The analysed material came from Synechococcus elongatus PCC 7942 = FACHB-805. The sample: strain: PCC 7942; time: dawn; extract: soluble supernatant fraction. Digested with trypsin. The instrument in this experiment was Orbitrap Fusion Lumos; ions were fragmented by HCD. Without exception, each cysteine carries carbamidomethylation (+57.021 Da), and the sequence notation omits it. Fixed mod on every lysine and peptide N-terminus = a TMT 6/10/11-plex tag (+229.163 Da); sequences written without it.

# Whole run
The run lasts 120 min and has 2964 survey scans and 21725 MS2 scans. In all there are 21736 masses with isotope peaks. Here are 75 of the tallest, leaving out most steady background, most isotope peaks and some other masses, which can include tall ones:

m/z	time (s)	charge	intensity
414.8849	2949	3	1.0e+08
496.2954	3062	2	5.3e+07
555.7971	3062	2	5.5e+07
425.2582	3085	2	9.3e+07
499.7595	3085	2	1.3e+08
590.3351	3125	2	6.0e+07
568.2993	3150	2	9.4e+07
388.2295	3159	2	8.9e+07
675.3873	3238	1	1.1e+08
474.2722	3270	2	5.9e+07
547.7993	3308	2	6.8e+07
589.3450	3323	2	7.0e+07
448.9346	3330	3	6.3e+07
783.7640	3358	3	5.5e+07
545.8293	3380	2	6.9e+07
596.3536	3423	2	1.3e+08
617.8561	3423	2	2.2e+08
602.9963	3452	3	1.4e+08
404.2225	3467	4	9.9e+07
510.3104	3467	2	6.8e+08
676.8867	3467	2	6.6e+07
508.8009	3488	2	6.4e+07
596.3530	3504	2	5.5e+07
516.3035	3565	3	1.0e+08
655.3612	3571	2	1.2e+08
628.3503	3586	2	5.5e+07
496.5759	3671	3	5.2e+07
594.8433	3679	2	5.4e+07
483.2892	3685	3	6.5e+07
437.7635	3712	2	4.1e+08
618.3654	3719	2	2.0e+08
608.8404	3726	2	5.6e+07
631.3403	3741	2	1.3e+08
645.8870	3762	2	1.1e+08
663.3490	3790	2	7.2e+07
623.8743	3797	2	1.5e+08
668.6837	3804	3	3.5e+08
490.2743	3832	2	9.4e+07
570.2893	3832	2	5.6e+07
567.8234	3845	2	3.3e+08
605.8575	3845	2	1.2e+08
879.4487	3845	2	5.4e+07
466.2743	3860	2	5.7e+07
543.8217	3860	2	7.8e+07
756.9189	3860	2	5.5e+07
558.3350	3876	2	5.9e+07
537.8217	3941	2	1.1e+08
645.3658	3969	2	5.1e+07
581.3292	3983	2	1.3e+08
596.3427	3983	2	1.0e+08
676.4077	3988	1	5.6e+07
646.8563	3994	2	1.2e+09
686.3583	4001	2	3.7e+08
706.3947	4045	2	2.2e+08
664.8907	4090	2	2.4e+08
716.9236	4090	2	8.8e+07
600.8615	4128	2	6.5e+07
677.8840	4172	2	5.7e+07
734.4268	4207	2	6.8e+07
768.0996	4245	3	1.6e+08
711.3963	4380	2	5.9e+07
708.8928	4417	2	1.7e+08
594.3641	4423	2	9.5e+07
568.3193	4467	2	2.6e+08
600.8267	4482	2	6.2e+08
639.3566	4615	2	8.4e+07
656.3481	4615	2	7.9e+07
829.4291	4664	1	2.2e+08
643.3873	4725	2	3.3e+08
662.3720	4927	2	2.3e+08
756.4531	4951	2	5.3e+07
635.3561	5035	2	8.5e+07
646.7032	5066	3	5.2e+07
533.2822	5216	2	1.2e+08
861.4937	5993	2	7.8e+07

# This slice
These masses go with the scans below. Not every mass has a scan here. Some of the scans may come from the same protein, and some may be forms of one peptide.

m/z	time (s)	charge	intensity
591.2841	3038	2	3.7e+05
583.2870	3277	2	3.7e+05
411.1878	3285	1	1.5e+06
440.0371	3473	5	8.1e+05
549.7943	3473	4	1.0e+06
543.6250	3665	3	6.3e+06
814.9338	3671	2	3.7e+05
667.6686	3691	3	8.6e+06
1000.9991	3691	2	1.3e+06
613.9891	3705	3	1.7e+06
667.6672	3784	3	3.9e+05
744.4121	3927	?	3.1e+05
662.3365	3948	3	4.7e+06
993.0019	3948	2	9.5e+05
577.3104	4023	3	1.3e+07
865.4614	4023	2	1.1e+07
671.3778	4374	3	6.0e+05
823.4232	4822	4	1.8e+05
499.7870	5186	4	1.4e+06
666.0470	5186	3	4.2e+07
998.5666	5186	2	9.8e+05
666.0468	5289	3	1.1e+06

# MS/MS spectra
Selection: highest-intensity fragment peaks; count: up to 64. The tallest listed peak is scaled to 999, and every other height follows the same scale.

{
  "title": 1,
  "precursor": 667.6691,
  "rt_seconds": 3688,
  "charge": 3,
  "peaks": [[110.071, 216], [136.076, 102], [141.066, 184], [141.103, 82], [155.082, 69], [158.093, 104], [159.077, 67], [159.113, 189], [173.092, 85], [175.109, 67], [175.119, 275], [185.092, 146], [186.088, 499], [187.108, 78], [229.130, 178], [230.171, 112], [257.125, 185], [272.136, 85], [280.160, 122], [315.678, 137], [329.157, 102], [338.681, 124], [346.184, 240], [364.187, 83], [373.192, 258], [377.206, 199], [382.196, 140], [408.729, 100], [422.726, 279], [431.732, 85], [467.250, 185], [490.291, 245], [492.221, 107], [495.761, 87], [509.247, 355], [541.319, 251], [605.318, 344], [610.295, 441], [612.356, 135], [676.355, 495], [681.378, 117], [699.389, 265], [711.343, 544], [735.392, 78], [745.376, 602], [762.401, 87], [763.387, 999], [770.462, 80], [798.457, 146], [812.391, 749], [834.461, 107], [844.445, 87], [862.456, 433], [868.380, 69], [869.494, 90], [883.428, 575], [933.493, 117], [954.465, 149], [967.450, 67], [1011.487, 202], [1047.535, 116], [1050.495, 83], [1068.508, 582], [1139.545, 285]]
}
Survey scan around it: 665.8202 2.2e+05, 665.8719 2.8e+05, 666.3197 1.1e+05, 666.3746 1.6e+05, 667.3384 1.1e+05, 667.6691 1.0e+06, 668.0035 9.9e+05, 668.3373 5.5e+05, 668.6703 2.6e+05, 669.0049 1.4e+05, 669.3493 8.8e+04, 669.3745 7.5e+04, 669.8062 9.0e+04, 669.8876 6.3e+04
Fragment assignments:
175.119	y1 +R
346.184	y3 +GN
509.247	y4 +Y
610.295	y5 +T
711.343	y6 +T
812.391	y7 +T
883.428	y8 +A
954.465	y9 +A
1011.487	y10 +G
1068.508	y11 +G
1139.545	y12 +A
377.206	b1 +M(+15.99)
490.291	b2 +L
605.318	b3 +N(+0.98)
676.355	b4 +A
763.387	b5 +S
862.456	b6 +V
933.493	b7 +A
1047.535	b9 +GG
158.093	y1-17
272.136	y2-17
329.157	y3-17
492.221	y4-17
1050.495	y11-18
541.319	b3-64
612.356	b4-64
699.389	b5-64
745.376	b5-18
798.457	b6-64
844.445	b6-18
869.494	b7-64
735.392	a5
834.461	a6
141.066	internal AS-18
155.082	internal AT-18
159.077	internal AS
159.113	internal SV-28
173.092	internal AT
186.088	internal AGG
187.108	internal SV
257.125	internal AGGA
136.076	imm(Y)
230.171	cleaved tag
Sequence: M(+15.99)LN(+0.98)ASVAGGAATTTYGNR
ID confidence: secure
Other contenders: none
Protein: Ferredoxin--NADP reductase (Synpcc7942_0978, Q31PL1)

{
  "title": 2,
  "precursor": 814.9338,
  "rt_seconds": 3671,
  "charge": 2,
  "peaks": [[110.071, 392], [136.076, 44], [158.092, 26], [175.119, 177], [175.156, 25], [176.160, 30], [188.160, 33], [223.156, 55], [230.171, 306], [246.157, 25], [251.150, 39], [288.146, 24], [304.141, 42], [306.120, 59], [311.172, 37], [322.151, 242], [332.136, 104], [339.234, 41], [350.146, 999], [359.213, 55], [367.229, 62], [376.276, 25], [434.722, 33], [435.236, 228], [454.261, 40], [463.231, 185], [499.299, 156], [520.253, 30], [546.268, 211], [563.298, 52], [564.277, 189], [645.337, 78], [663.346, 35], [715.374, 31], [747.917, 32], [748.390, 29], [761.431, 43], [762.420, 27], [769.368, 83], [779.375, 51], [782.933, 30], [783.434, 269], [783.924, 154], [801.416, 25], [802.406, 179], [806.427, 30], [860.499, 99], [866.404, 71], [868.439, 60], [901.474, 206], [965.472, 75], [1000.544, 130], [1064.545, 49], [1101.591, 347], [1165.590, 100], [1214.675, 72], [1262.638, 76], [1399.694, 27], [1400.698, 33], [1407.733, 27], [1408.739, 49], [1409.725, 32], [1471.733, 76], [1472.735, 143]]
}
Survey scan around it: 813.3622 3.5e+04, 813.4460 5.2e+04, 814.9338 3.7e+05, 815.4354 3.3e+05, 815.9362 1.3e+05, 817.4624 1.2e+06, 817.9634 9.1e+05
Fragment assignments:
175.119	y1 +R
761.431	y6
860.499	y7 +V
1262.638	y11
367.229	b1 +H
454.261	b2 +S
769.368	b5 +AED
868.439	b6 +V
434.722	b6^2
158.092	y1-17
339.234	a1
806.427	prec-17^2
110.071	imm(H)
136.076	imm(Y)
230.171	cleaved tag
Sequence: HSAEDVPVNIYR
ID confidence: probable
Other contenders: none
Protein: Ferredoxin--NADP reductase (Synpcc7942_0978, Q31PL1)

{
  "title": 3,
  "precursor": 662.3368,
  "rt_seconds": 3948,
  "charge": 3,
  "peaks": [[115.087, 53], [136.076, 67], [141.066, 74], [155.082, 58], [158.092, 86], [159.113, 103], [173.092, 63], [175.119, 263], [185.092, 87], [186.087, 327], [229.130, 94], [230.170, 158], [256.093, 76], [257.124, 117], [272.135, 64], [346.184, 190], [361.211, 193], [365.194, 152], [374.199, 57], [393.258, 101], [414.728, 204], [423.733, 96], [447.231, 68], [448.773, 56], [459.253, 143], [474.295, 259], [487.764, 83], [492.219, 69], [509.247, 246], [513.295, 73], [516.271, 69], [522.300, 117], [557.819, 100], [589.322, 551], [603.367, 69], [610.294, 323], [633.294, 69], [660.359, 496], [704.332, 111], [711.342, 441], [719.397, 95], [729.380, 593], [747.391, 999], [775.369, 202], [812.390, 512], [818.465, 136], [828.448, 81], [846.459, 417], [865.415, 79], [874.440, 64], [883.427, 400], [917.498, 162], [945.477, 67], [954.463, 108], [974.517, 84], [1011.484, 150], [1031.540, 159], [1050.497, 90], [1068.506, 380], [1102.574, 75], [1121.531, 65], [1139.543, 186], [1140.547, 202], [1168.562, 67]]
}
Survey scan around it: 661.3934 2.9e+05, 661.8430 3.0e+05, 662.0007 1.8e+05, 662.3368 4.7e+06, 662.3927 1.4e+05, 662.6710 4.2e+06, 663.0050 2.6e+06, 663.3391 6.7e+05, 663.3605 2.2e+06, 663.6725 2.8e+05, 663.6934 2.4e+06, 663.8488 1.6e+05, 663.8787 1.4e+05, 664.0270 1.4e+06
Compared with scan 1, the neutral mass is about 16.00 Da lighter. The peaks in common include scan 1's y5, y6, y7, y8, y9, y10, y11 and y12. Shifted by that mass: that scan's b1 to 361.211, b2 to 474.295, b3 to 589.322, b4 to 660.359, b5 to 747.391.
Fragment assignments:
175.119	y1 +R
346.184	y3 +GN
509.247	y4 +Y
610.294	y5 +T
711.342	y6 +T
812.390	y7 +T
883.427	y8 +A
954.463	y9 +A
1011.484	y10 +G
1068.506	y11 +G
1139.543	y12 +A
361.211	b1 +M
474.295	b2 +L
589.322	b3 +N(+0.98)
660.359	b4 +A
747.391	b5 +S
846.459	b6 +V
917.498	b7 +A
974.517	b8 +G
1031.540	b9 +G
1102.574	b10 +A
158.092	y1-17
272.135	y2-17
492.219	y4-17
865.415	y8-18
1050.497	y11-18
1121.531	y12-18
729.380	b5-18
828.448	b6-18
719.397	a5
818.465	a6
155.082	internal AT-18
173.092	internal AT
186.087	internal AGG
257.124	internal AGGA
136.076	imm(Y)
230.170	cleaved tag
1140.547	y12 M+1
Sequence: MLN(+0.98)ASVAGGAATTTYGNR
ID confidence: secure
Other contenders: none
Protein: Ferredoxin--NADP reductase (Synpcc7942_0978, Q31PL1)

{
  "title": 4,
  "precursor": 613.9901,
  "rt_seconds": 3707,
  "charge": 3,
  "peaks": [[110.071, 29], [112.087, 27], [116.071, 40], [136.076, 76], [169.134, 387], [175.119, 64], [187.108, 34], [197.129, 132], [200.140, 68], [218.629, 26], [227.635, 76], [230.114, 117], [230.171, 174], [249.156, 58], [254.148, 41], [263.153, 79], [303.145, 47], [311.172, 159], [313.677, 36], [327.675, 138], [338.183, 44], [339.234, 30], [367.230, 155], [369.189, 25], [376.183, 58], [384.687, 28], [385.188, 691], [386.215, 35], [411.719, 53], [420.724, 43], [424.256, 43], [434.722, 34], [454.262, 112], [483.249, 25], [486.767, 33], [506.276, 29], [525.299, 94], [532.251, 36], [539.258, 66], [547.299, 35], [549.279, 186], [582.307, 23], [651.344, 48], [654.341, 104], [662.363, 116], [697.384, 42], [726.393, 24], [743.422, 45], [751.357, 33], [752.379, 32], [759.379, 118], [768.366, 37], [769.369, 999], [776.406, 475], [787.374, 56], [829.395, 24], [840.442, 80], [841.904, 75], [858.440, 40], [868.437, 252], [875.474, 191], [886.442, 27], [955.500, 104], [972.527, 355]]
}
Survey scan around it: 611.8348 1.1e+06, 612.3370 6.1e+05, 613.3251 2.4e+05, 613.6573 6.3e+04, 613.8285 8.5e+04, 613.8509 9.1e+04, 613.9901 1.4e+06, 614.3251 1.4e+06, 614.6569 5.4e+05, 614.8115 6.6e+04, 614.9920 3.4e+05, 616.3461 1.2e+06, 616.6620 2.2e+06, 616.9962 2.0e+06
Compared with scan 2, the neutral mass is about 211.10 Da heavier. Shared peaks include that scan's b1, b2, b5, b6 and b6^2. Shifted by that mass: scan 2's y1 to 386.215 (y3 here), y6 to 972.527 (y8 here).
Fragment assignments:
230.114	y2 +PN
386.215	y3 +R
549.279	y4 +Y
662.363	y5 +I
776.406	y6 +N
875.474	y7 +V
972.527	y8 +P
486.767	y8^2
367.230	b1 +H
454.262	b2 +S
227.635	b2^2
525.299	b3 +A
263.153	b3^2
654.341	b4 +E
327.675	b4^2
769.369	b5 +D
385.188	b5^2
868.437	b6 +V
434.722	b6^2
483.249	b7^2 +P
369.189	y3-17
532.251	y4-17
759.379	y6-17
858.440	y7-17
955.500	y8-17
218.629	b2-18^2
254.148	b3-18^2
751.357	b5-18
376.183	b5-18^2
339.234	a1
840.442	a6
169.134	internal VP-28
197.129	internal VP
311.172	internal PVN
424.256	internal PVNI
547.299	internal NIYR
743.422	internal PVNIYR
110.071	imm(H)
112.087	imm(R-17)
136.076	imm(Y)
230.171	cleaved tag
Sequence: HSAEDVPVNIYRPN
ID confidence: secure
Other contenders: none
Protein: Ferredoxin--NADP reductase (Synpcc7942_0978, Q31PL1)

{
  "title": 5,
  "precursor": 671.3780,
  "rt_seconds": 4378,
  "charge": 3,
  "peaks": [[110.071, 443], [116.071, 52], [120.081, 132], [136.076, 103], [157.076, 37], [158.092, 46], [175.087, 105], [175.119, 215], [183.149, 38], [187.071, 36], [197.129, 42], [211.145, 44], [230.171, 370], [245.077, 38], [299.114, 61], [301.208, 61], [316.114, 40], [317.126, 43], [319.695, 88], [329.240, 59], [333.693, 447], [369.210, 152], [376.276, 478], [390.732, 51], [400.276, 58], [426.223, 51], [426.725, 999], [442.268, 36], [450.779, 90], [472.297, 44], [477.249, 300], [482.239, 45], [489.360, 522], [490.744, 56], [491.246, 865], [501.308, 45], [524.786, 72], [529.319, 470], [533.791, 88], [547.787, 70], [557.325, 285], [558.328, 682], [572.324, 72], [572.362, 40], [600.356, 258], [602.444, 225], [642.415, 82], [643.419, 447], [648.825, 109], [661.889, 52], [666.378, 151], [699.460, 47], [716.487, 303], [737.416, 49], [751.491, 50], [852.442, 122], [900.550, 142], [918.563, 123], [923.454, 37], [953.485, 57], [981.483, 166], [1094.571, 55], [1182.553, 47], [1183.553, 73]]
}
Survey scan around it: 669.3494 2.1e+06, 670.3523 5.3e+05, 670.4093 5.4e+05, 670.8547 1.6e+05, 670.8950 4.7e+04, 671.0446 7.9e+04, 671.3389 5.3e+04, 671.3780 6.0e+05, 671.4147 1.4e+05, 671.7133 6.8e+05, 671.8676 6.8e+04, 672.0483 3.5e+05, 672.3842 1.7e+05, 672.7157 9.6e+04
Fragment assignments:
376.276	y1 +K
489.360	y2 +L
602.444	y3 +L
716.487	y4 +N
918.563	y5 +W(+15.99)
329.240	b1 +V
400.276	b2 +A
529.319	b3 +E
666.378	b4 +H
333.693	b4^2
737.416	b5 +A
369.210	b5^2
852.442	b6 +D
426.725	b6^2
981.483	b7 +E
491.246	b7^2
1094.571	b8 +I
547.787	b8^2
648.825	b9^2 +W(+15.99)
699.460	y4-17
482.239	b7-18^2
953.485	a7
187.071	internal AD
245.077	internal DE
316.114	internal ADE
317.126	internal W(+15.99)N
110.071	imm(H)
230.171	cleaved tag
Sequence: VAEHADEIW(+15.99)NLLK
ID confidence: probable
Other contenders: none
Protein: Ferredoxin--NADP reductase (Synpcc7942_0978, Q31PL1)

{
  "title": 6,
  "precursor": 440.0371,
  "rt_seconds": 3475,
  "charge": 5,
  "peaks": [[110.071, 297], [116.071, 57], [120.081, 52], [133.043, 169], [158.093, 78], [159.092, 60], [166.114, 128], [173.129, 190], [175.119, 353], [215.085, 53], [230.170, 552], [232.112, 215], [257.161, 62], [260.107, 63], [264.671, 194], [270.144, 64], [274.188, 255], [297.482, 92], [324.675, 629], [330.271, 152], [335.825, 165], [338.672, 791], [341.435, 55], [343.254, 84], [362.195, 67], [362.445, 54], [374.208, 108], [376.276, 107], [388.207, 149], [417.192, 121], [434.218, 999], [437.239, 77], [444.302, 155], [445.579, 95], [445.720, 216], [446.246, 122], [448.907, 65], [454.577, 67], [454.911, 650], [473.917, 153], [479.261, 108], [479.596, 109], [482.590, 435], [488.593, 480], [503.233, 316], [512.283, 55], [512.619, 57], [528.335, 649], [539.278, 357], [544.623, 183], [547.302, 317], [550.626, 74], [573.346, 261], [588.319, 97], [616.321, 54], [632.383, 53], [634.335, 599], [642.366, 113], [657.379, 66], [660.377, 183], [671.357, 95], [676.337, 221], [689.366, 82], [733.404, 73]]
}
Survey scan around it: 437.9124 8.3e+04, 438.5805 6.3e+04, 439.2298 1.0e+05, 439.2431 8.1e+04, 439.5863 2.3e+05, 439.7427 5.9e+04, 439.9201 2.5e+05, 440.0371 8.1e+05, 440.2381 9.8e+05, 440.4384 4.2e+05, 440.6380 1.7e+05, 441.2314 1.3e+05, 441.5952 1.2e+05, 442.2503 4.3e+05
Fragment assignments:
175.119	y1 +R
274.188	y2 +V
434.218	y3 +C
547.302	y4 +L
634.335	y5 +S
733.404	y6 +V
539.278	b3 +HGD
270.144	b3^2
676.337	b4 +H
338.672	b4^2
388.207	b5^2 +V
445.720	b6^2 +D
297.482	b6^3
503.233	b7^2 +D
335.825	b7^3
454.911	b8^3 +K
488.593	b9^3 +T
550.626	b11^3 +VS
588.319	b12^3 +L
158.093	y1-17
257.161	y2-17
417.192	y3-17
616.321	y5-18
232.112	internal CV-28
260.107	internal CV
689.366	internal DDKT
110.071	imm(H)
133.043	imm(C(cam))
230.170	cleaved tag
Sequence: HGDHVDDKTVSLCVR
ID confidence: secure
Other contenders: none
Protein: Ferredoxin--NADP reductase (Synpcc7942_0978, Q31PL1)

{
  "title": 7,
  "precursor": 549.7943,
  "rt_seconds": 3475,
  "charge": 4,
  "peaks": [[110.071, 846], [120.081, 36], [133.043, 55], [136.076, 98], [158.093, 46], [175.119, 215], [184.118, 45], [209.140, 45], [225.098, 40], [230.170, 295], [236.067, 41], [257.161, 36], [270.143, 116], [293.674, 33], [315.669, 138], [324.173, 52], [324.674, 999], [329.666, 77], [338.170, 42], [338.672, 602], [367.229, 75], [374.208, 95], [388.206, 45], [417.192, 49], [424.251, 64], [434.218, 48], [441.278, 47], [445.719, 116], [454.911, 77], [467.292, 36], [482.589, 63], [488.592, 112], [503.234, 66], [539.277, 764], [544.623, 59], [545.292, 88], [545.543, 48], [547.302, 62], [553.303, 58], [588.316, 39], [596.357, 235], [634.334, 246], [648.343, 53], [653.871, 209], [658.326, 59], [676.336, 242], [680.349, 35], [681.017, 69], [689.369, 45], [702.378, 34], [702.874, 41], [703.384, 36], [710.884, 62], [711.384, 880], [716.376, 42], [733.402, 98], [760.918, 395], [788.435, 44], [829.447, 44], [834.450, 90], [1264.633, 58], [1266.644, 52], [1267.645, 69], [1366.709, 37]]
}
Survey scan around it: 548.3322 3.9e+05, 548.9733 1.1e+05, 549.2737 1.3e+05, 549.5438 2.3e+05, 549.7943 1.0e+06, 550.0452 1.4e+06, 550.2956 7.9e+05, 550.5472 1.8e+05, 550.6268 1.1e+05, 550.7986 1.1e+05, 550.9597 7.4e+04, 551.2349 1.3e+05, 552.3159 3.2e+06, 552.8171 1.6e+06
Same neutral mass as scan 6, in a different charge state and at about the same time. Recurring here: that scan's b8^3, b9^3, b12^3, y1, y3, y4, y5 and y6.
Fragment assignments:
175.119	y1 +R
434.218	y3 +CV
547.302	y4 +L
634.334	y5 +S
733.402	y6 +V
834.450	y7 +T
596.357	y8^2 +K
653.871	y9^2 +D
711.384	y10^2 +D
760.918	y11^2 +V
829.447	y12^2 +H
553.303	y12^3
367.229	b1 +H
184.118	b1^2
424.251	b2 +G
539.277	b3 +D
270.143	b3^2
676.336	b4 +H
338.672	b4^2
388.206	b5^2 +V
445.719	b6^2 +D
503.234	b7^2 +D
454.911	b8^3 +K
488.592	b9^3 +T
588.316	b12^3 +VSL
158.093	y1-17
257.161	y2-17
417.192	y3-17
716.376	y6-17
702.378	y10-18^2
702.874	y10-17^2
658.326	b4-18
329.666	b4-18^2
648.343	a4
545.292	prec-18^4
545.543	prec-17^4
689.369	internal DDKT
110.071	imm(H)
133.043	imm(C(cam))
230.170	cleaved tag
703.384	y10-17^2 M+1
Sequence: HGDHVDDKTVSLCVR
ID confidence: secure
Other contenders: none
Protein: Ferredoxin--NADP reductase (Synpcc7942_0978, Q31PL1)

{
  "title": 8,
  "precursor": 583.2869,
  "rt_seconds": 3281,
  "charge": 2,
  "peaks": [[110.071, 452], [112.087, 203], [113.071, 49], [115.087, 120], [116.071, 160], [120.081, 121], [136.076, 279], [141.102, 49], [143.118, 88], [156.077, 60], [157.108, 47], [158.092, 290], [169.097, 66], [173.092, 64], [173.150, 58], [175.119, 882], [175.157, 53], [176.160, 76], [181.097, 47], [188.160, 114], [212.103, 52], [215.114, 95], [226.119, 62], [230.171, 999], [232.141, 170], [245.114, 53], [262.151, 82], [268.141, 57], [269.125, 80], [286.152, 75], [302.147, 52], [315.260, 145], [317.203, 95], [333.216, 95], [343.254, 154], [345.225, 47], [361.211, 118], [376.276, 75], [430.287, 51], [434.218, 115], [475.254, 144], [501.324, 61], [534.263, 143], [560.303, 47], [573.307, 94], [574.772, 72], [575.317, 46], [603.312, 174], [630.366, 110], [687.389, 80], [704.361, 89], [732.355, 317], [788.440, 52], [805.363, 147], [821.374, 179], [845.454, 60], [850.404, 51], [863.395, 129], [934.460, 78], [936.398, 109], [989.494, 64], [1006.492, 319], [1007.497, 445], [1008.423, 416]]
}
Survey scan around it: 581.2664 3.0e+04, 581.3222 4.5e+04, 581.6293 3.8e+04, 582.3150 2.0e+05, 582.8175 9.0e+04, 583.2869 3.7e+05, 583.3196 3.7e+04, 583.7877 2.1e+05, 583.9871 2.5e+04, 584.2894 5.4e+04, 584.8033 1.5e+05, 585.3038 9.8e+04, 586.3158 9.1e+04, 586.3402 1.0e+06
Fragment assignments:
175.119	y1 +R
434.218	y3 +MQ
805.363	y6 +NQE
361.211	b1 +M
475.254	b2 +N
603.312	b3 +Q
732.355	b4 +E
863.395	b5 +M
157.108	y1-18
158.092	y1-17
286.152	y2-17
333.216	a1
575.317	a3
704.361	a4
574.772	prec-17^2
112.087	imm(R-17)
230.171	cleaved tag
Sequence: MNQEMQR
ID confidence: secure
Other contenders: none
Protein: Ferredoxin--NADP reductase (Synpcc7942_0978, Q31PL1)
Probably co-isolated: LSAEGTGSGR (2+, m/z 582.32): y2 232.141, b2 430.287, b3 501.324, y6 534.263, b4 630.366, b5 687.389, b6 788.440, y9 821.374, b7 845.454

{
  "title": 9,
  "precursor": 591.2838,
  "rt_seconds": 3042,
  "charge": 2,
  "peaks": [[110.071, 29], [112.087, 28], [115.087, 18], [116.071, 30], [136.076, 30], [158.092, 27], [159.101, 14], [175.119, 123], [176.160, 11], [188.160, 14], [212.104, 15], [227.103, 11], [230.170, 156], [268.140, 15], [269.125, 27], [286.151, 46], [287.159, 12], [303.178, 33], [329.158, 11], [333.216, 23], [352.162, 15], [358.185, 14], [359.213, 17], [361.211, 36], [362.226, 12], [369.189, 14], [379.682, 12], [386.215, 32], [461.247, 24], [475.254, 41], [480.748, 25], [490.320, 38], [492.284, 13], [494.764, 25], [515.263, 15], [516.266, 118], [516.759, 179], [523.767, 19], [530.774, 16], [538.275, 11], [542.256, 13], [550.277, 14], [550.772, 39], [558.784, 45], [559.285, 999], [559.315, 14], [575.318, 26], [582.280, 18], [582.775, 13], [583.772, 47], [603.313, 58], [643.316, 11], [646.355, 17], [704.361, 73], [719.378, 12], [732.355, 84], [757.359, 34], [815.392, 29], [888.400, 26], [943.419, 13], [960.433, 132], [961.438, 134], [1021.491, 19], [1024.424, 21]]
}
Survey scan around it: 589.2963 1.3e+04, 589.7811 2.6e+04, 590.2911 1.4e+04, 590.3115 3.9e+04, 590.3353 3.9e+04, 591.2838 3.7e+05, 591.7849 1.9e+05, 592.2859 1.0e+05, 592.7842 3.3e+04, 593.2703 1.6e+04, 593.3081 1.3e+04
Against scan 8, this peptide measures about 15.99 Da heavier. Recurring here: that scan's b1, b2, b3, b4 and y1.
Fragment assignments:
175.119	y1 +R
303.178	y2 +Q
361.211	b1 +M
475.254	b2 +N
603.313	b3 +Q
732.355	b4 +E
158.092	y1-17
286.151	y2-17
386.215	y3-64
515.263	y4-64
643.316	y5-64
757.359	y6-64
815.392	b5-64
333.216	a1
575.318	a3
704.361	a4
559.285	prec-64^2
582.280	prec-18^2
582.775	prec-17^2
112.087	imm(R-17)
230.170	cleaved tag
287.159	y2-17 M+1
Sequence: MNQEM(+15.99)QR
ID confidence: secure
Other contenders: none
Protein: Ferredoxin--NADP reductase (Synpcc7942_0978, Q31PL1)

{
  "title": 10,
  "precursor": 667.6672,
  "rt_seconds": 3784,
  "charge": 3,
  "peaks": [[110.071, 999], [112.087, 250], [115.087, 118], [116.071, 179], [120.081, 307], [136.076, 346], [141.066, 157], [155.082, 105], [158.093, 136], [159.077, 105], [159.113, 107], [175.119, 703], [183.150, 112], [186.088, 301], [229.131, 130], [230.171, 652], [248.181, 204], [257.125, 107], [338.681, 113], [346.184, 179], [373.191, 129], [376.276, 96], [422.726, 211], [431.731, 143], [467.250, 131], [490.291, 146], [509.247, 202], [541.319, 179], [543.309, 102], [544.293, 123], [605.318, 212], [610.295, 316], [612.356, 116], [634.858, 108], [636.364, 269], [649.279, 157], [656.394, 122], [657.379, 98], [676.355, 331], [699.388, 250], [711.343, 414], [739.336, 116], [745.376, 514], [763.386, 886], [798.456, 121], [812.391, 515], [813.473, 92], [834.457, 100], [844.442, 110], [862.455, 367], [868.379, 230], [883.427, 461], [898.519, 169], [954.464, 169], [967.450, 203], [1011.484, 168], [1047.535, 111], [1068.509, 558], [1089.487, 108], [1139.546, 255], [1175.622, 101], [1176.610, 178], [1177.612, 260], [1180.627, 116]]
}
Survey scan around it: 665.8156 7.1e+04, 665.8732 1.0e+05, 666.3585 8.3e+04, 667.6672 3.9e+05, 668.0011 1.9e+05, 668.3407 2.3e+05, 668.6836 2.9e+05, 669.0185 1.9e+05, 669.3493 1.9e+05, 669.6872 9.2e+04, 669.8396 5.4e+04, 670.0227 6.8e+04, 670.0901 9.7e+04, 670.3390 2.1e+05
The same precursor as scan 1, but 2 min later. Shared peaks include that scan's y5, y6, y7, y8, y9, y10, y11 and y12.
Fragment assignments:
175.119	y1 +R
346.184	y3 +GN
509.247	y4 +Y
610.295	y5 +T
711.343	y6 +T
812.391	y7 +T
883.427	y8 +A
954.464	y9 +A
1011.484	y10 +G
1068.509	y11 +G
1139.546	y12 +A
490.291	b2 +M(+15.99)L
605.318	b3 +N(+0.98)
676.355	b4 +A
763.386	b5 +S
862.455	b6 +V
1047.535	b9 +AGG
158.093	y1-17
541.319	b3-64
612.356	b4-64
699.388	b5-64
745.376	b5-18
798.456	b6-64
844.442	b6-18
834.457	a6
141.066	internal AS-18
159.077	internal AS
186.088	internal AGG
257.125	internal AGGA
112.087	imm(R-17)
136.076	imm(Y)
230.171	cleaved tag
Sequence: M(+15.99)LN(+0.98)ASVAGGAATTTYGNR
ID confidence: secure
Other contenders: none
Protein: Ferredoxin--NADP reductase (Synpcc7942_0978, Q31PL1)

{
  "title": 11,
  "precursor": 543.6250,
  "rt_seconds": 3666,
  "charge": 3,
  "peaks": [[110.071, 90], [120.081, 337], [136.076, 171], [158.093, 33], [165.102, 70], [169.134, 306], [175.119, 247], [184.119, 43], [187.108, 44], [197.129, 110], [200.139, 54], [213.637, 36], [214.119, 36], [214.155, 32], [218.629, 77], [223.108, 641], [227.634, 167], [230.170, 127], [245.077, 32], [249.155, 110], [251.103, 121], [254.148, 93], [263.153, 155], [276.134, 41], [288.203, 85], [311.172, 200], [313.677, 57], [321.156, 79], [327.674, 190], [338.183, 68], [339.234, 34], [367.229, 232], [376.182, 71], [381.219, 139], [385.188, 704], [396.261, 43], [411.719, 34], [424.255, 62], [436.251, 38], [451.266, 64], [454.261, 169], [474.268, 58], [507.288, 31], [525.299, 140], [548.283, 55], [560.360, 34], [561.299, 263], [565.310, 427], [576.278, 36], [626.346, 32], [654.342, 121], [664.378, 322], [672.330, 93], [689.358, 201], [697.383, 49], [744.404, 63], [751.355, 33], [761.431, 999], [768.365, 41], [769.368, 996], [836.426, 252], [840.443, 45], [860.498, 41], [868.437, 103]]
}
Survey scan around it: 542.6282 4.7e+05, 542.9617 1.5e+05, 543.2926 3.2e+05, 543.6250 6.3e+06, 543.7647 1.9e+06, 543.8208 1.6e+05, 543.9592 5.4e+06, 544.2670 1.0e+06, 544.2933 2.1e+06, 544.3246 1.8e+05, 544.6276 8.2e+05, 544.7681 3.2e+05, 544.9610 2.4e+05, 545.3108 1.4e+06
The same neutral mass as scan 2, at another charge and at about the same time. Recurring here: scan 2's b1, b2, b5, b6, y1, y6 and y7.
Fragment assignments:
175.119	y1 +R
338.183	y2 +Y
451.266	y3 +I
565.310	y4 +N
664.378	y5 +V
761.431	y6 +P
381.219	y6^2
860.498	y7 +V
367.229	b1 +H
184.119	b1^2
454.261	b2 +S
227.634	b2^2
525.299	b3 +A
263.153	b3^2
654.342	b4 +E
327.674	b4^2
769.368	b5 +D
385.188	b5^2
868.437	b6 +V
158.093	y1-17
321.156	y2-17
548.283	y4-17
744.404	y6-17
436.251	b2-18
218.629	b2-18^2
507.288	b3-18
254.148	b3-18^2
751.355	b5-18
376.182	b5-18^2
339.234	a1
626.346	a4
840.443	a6
169.134	internal VP-28
197.129	internal VP
214.119	internal VN
245.077	internal ED
311.172	internal PVN
424.255	internal PVNI
110.071	imm(H)
136.076	imm(Y)
230.170	cleaved tag
Sequence: HSAEDVPVNIYR
ID confidence: secure
Other contenders: none
Protein: Ferredoxin--NADP reductase (Synpcc7942_0978, Q31PL1)

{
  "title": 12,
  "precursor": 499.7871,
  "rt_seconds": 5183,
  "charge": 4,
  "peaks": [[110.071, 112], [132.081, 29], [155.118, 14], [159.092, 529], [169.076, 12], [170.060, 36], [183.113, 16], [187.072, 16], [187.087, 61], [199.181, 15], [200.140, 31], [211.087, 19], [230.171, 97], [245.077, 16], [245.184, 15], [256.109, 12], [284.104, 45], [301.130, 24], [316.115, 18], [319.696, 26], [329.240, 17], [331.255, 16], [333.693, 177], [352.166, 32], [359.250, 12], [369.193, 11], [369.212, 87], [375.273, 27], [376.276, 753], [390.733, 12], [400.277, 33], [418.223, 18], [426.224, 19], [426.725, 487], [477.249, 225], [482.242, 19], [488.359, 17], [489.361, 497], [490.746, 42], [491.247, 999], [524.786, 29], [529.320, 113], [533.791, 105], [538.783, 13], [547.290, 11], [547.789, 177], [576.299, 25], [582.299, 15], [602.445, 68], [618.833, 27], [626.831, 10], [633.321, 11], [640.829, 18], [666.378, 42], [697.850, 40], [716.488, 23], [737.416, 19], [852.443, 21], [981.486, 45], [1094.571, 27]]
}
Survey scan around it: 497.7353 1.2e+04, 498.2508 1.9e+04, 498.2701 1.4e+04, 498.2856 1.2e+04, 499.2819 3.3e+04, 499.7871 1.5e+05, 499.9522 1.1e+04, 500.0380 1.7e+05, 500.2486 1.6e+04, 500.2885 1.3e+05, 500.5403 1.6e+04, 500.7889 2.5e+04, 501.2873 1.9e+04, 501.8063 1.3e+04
Compared with scan 5, the neutral mass is about 15.99 Da lighter. Shared peaks include that scan's b7, b7^2, b8, b8^2, y1, y2, y3 and y4. Shifted by that mass, divided by the ion's charge: scan 5's b9^2 to 640.829.
Fragment assignments:
376.276	y1 +K
489.361	y2 +L
245.184	y2^2
602.445	y3 +L
716.488	y4 +N
329.240	b1 +V
400.277	b2 +A
529.320	b3 +E
666.378	b4 +H
333.693	b4^2
737.416	b5 +A
369.212	b5^2
852.443	b6 +D
426.725	b6^2
981.486	b7 +E
491.247	b7^2
1094.571	b8 +I
547.789	b8^2
640.829	b9^2 +W
697.850	b10^2 +N
359.250	y1-17
482.242	b7-18^2
538.783	b8-18^2
187.072	internal AD
245.077	internal DE
301.130	internal WN
316.115	internal ADE
110.071	imm(H)
159.092	imm(W)
230.171	cleaved tag
Sequence: VAEHADEIWNLLK
ID confidence: secure
Other contenders: none
Protein: Ferredoxin--NADP reductase (Synpcc7942_0978, Q31PL1)

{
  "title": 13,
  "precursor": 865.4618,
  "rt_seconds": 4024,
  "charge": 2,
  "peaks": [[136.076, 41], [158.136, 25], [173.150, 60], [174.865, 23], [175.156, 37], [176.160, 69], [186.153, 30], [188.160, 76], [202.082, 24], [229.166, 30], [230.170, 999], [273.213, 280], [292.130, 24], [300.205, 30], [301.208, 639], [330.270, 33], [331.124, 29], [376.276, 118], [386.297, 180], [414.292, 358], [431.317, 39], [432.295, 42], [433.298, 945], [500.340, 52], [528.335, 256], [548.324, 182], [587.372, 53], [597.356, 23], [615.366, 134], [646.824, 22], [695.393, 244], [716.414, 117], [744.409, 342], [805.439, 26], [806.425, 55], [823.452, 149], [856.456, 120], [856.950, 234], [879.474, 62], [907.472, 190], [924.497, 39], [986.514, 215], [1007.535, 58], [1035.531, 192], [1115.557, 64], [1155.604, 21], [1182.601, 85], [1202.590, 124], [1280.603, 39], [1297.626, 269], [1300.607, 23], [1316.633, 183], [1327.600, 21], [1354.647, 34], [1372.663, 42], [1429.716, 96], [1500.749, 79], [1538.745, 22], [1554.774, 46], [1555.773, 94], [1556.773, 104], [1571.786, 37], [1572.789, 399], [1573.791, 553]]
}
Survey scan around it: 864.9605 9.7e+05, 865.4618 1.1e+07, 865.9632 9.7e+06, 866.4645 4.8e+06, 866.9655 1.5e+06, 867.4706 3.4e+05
Fragment assignments:
376.276	y1 +K
433.298	y2 +G
548.324	y3 +N(+0.98)
695.393	y4 +F
823.452	y5 +Q
986.514	y6 +Y
1115.557	y7 +E
1202.590	y8 +S
1316.633	y9 +N
1429.716	y10 +I
301.208	b1 +A
414.292	b2 +I
528.335	b3 +N
615.366	b4 +S
744.409	b5 +E
907.472	b6 +Y
1035.531	b7 +Q
1182.601	b8 +F
1297.626	b9 +N(+0.98)
1354.647	b10 +G
806.425	y5-17
597.356	b4-18
1280.603	b9-17
273.213	a1
386.297	a2
500.340	a3
587.372	a4
716.414	a5
879.474	a6
1007.535	a7
856.456	prec-18^2
856.950	prec-17^2
202.082	internal NS
292.130	internal YQ
331.124	internal NSE
136.076	imm(Y)
230.170	cleaved tag
Sequence: AINSEYQFN(+0.98)GK
ID confidence: secure
Other contenders: none
Protein: Ferredoxin--NADP reductase (Synpcc7942_0978, Q31PL1)

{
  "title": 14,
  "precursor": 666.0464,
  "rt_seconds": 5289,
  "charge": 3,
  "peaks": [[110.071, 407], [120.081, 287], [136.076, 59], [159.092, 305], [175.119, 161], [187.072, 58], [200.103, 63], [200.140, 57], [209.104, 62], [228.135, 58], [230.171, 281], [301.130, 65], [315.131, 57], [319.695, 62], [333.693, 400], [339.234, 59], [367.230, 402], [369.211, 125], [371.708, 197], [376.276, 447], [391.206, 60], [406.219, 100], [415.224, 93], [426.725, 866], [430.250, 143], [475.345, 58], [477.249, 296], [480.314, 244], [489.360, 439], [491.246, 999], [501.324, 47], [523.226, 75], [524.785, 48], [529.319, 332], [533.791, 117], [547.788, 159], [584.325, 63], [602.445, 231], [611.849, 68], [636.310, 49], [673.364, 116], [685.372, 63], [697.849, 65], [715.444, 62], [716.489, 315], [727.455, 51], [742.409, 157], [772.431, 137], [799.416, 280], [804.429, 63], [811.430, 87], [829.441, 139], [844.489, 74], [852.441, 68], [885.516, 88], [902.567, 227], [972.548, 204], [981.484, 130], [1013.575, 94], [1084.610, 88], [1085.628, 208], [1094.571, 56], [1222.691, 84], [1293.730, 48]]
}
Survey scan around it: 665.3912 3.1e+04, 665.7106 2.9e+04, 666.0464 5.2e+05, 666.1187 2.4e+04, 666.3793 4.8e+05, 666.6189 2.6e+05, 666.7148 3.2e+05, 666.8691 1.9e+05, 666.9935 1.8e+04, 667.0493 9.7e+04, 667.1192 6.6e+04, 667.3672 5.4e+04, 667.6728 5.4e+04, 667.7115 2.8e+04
The same neutral mass as scan 12, at another charge, but 2 min later. The peaks in common include scan 12's b7^2, b8, b8^2, b10^2, y1, y2, y3 and y4.
Fragment assignments:
376.276	y1 +K
489.360	y2 +L
602.445	y3 +L
716.489	y4 +N
902.567	y5 +W
529.319	b3 +VAE
333.693	b4^2 +H
369.211	b5^2 +A
852.441	b6 +D
426.725	b6^2
981.484	b7 +E
491.246	b7^2
1094.571	b8 +I
547.788	b8^2
697.849	b10^2 +WN
501.324	a3
187.072	internal AD
200.140	internal NL-28
209.104	internal HA
228.135	internal NL
301.130	internal WN
110.071	imm(H)
159.092	imm(W)
230.171	cleaved tag
Sequence: VAEHADEIWNLLK
ID confidence: secure
Other contenders: none
Protein: Ferredoxin--NADP reductase (Synpcc7942_0978, Q31PL1)

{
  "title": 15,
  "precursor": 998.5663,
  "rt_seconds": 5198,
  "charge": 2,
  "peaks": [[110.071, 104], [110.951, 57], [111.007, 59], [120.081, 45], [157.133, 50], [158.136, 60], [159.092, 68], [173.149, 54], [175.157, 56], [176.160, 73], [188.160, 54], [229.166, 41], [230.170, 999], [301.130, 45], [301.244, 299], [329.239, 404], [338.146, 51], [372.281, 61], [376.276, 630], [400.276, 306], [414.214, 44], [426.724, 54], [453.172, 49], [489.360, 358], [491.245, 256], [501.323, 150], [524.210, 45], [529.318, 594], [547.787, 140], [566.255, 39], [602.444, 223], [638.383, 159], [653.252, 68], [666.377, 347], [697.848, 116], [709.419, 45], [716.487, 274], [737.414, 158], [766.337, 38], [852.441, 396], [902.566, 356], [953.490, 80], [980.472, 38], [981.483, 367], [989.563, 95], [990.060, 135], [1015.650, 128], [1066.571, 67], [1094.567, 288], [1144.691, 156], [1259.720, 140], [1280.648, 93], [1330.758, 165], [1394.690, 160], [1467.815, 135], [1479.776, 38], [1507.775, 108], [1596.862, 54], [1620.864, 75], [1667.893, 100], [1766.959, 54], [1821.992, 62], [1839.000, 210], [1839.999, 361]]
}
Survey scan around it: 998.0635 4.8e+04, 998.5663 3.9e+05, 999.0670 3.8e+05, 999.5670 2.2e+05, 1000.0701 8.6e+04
Same neutral mass as scan 14, in a different charge state, but 2 min earlier. Recurring here: scan 14's b8, b8^2, b10^2, y1, y2, y3, y4 and y5.
Fragment assignments:
376.276	y1 +K
489.360	y2 +L
602.444	y3 +L
716.487	y4 +N
902.566	y5 +W
1015.650	y6 +I
1144.691	y7 +E
1259.720	y8 +D
1330.758	y9 +A
1467.815	y10 +H
1596.862	y11 +E
1667.893	y12 +A
329.239	b1 +V
400.276	b2 +A
529.318	b3 +E
666.377	b4 +H
737.414	b5 +A
852.441	b6 +D
426.724	b6^2
981.483	b7 +E
491.245	b7^2
1094.567	b8 +I
547.787	b8^2
1280.648	b9 +W
1394.690	b10 +N
697.848	b10^2
1507.775	b11 +L
1620.864	b12 +L
301.244	a1
372.281	a2
501.323	a3
638.383	a4
709.419	a5
953.490	a7
1066.571	a8
1479.776	a11
989.563	prec-18^2
990.060	prec-17^2
301.130	internal WN
338.146	internal AEH
414.214	internal IWN
453.172	internal EHAD
110.071	imm(H)
159.092	imm(W)
230.170	cleaved tag
Sequence: VAEHADEIWNLLK
ID confidence: secure
Other contenders: none
Protein: Ferredoxin--NADP reductase (Synpcc7942_0978, Q31PL1)

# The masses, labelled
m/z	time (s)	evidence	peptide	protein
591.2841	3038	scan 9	MNQEM(+15.99)QR	Ferredoxin--NADP reductase (Q31PL1)
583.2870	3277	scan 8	MNQEMQR	Ferredoxin--NADP reductase (Q31PL1)
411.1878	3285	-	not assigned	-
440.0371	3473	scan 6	HGDHVDDKTVSLCVR	Ferredoxin--NADP reductase (Q31PL1)
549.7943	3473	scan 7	HGDHVDDKTVSLCVR	Ferredoxin--NADP reductase (Q31PL1)
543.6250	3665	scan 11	HSAEDVPVNIYR	Ferredoxin--NADP reductase (Q31PL1)
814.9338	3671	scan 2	HSAEDVPVNIYR	Ferredoxin--NADP reductase (Q31PL1)
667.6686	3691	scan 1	M(+15.99)LN(+0.98)ASVAGGAATTTYGNR	Ferredoxin--NADP reductase (Q31PL1)
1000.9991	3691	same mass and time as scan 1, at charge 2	M(+15.99)LN(+0.98)ASVAGGAATTTYGNR	Ferredoxin--NADP reductase (Q31PL1)
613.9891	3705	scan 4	HSAEDVPVNIYRPN	Ferredoxin--NADP reductase (Q31PL1)
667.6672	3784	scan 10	M(+15.99)LN(+0.98)ASVAGGAATTTYGNR	Ferredoxin--NADP reductase (Q31PL1)
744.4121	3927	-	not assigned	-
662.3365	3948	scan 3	MLN(+0.98)ASVAGGAATTTYGNR	Ferredoxin--NADP reductase (Q31PL1)
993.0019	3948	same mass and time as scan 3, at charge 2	MLN(+0.98)ASVAGGAATTTYGNR	Ferredoxin--NADP reductase (Q31PL1)
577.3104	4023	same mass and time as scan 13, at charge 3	AINSEYQFN(+0.98)GK	Ferredoxin--NADP reductase (Q31PL1)
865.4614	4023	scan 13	AINSEYQFN(+0.98)GK	Ferredoxin--NADP reductase (Q31PL1)
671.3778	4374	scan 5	VAEHADEIW(+15.99)NLLK	Ferredoxin--NADP reductase (Q31PL1)
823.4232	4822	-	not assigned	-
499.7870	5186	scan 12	VAEHADEIWNLLK	Ferredoxin--NADP reductase (Q31PL1)
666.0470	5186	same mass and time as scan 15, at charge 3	VAEHADEIWNLLK	Ferredoxin--NADP reductase (Q31PL1)
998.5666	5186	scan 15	VAEHADEIWNLLK	Ferredoxin--NADP reductase (Q31PL1)
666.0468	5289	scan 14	VAEHADEIWNLLK	Ferredoxin--NADP reductase (Q31PL1)

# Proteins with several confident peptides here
- Scans 1, 2, 3, 4, 5, 6, 7, 8, 9, 10, 11, 12, 13, 14 and 15: 7 peptides of Ferredoxin--NADP reductase (Synpcc7942_0978, Q31PL1). These scans cover residues 1-18, 54-60, 106-119, 187-201, 276-286 and 340-352 of its 403 residues.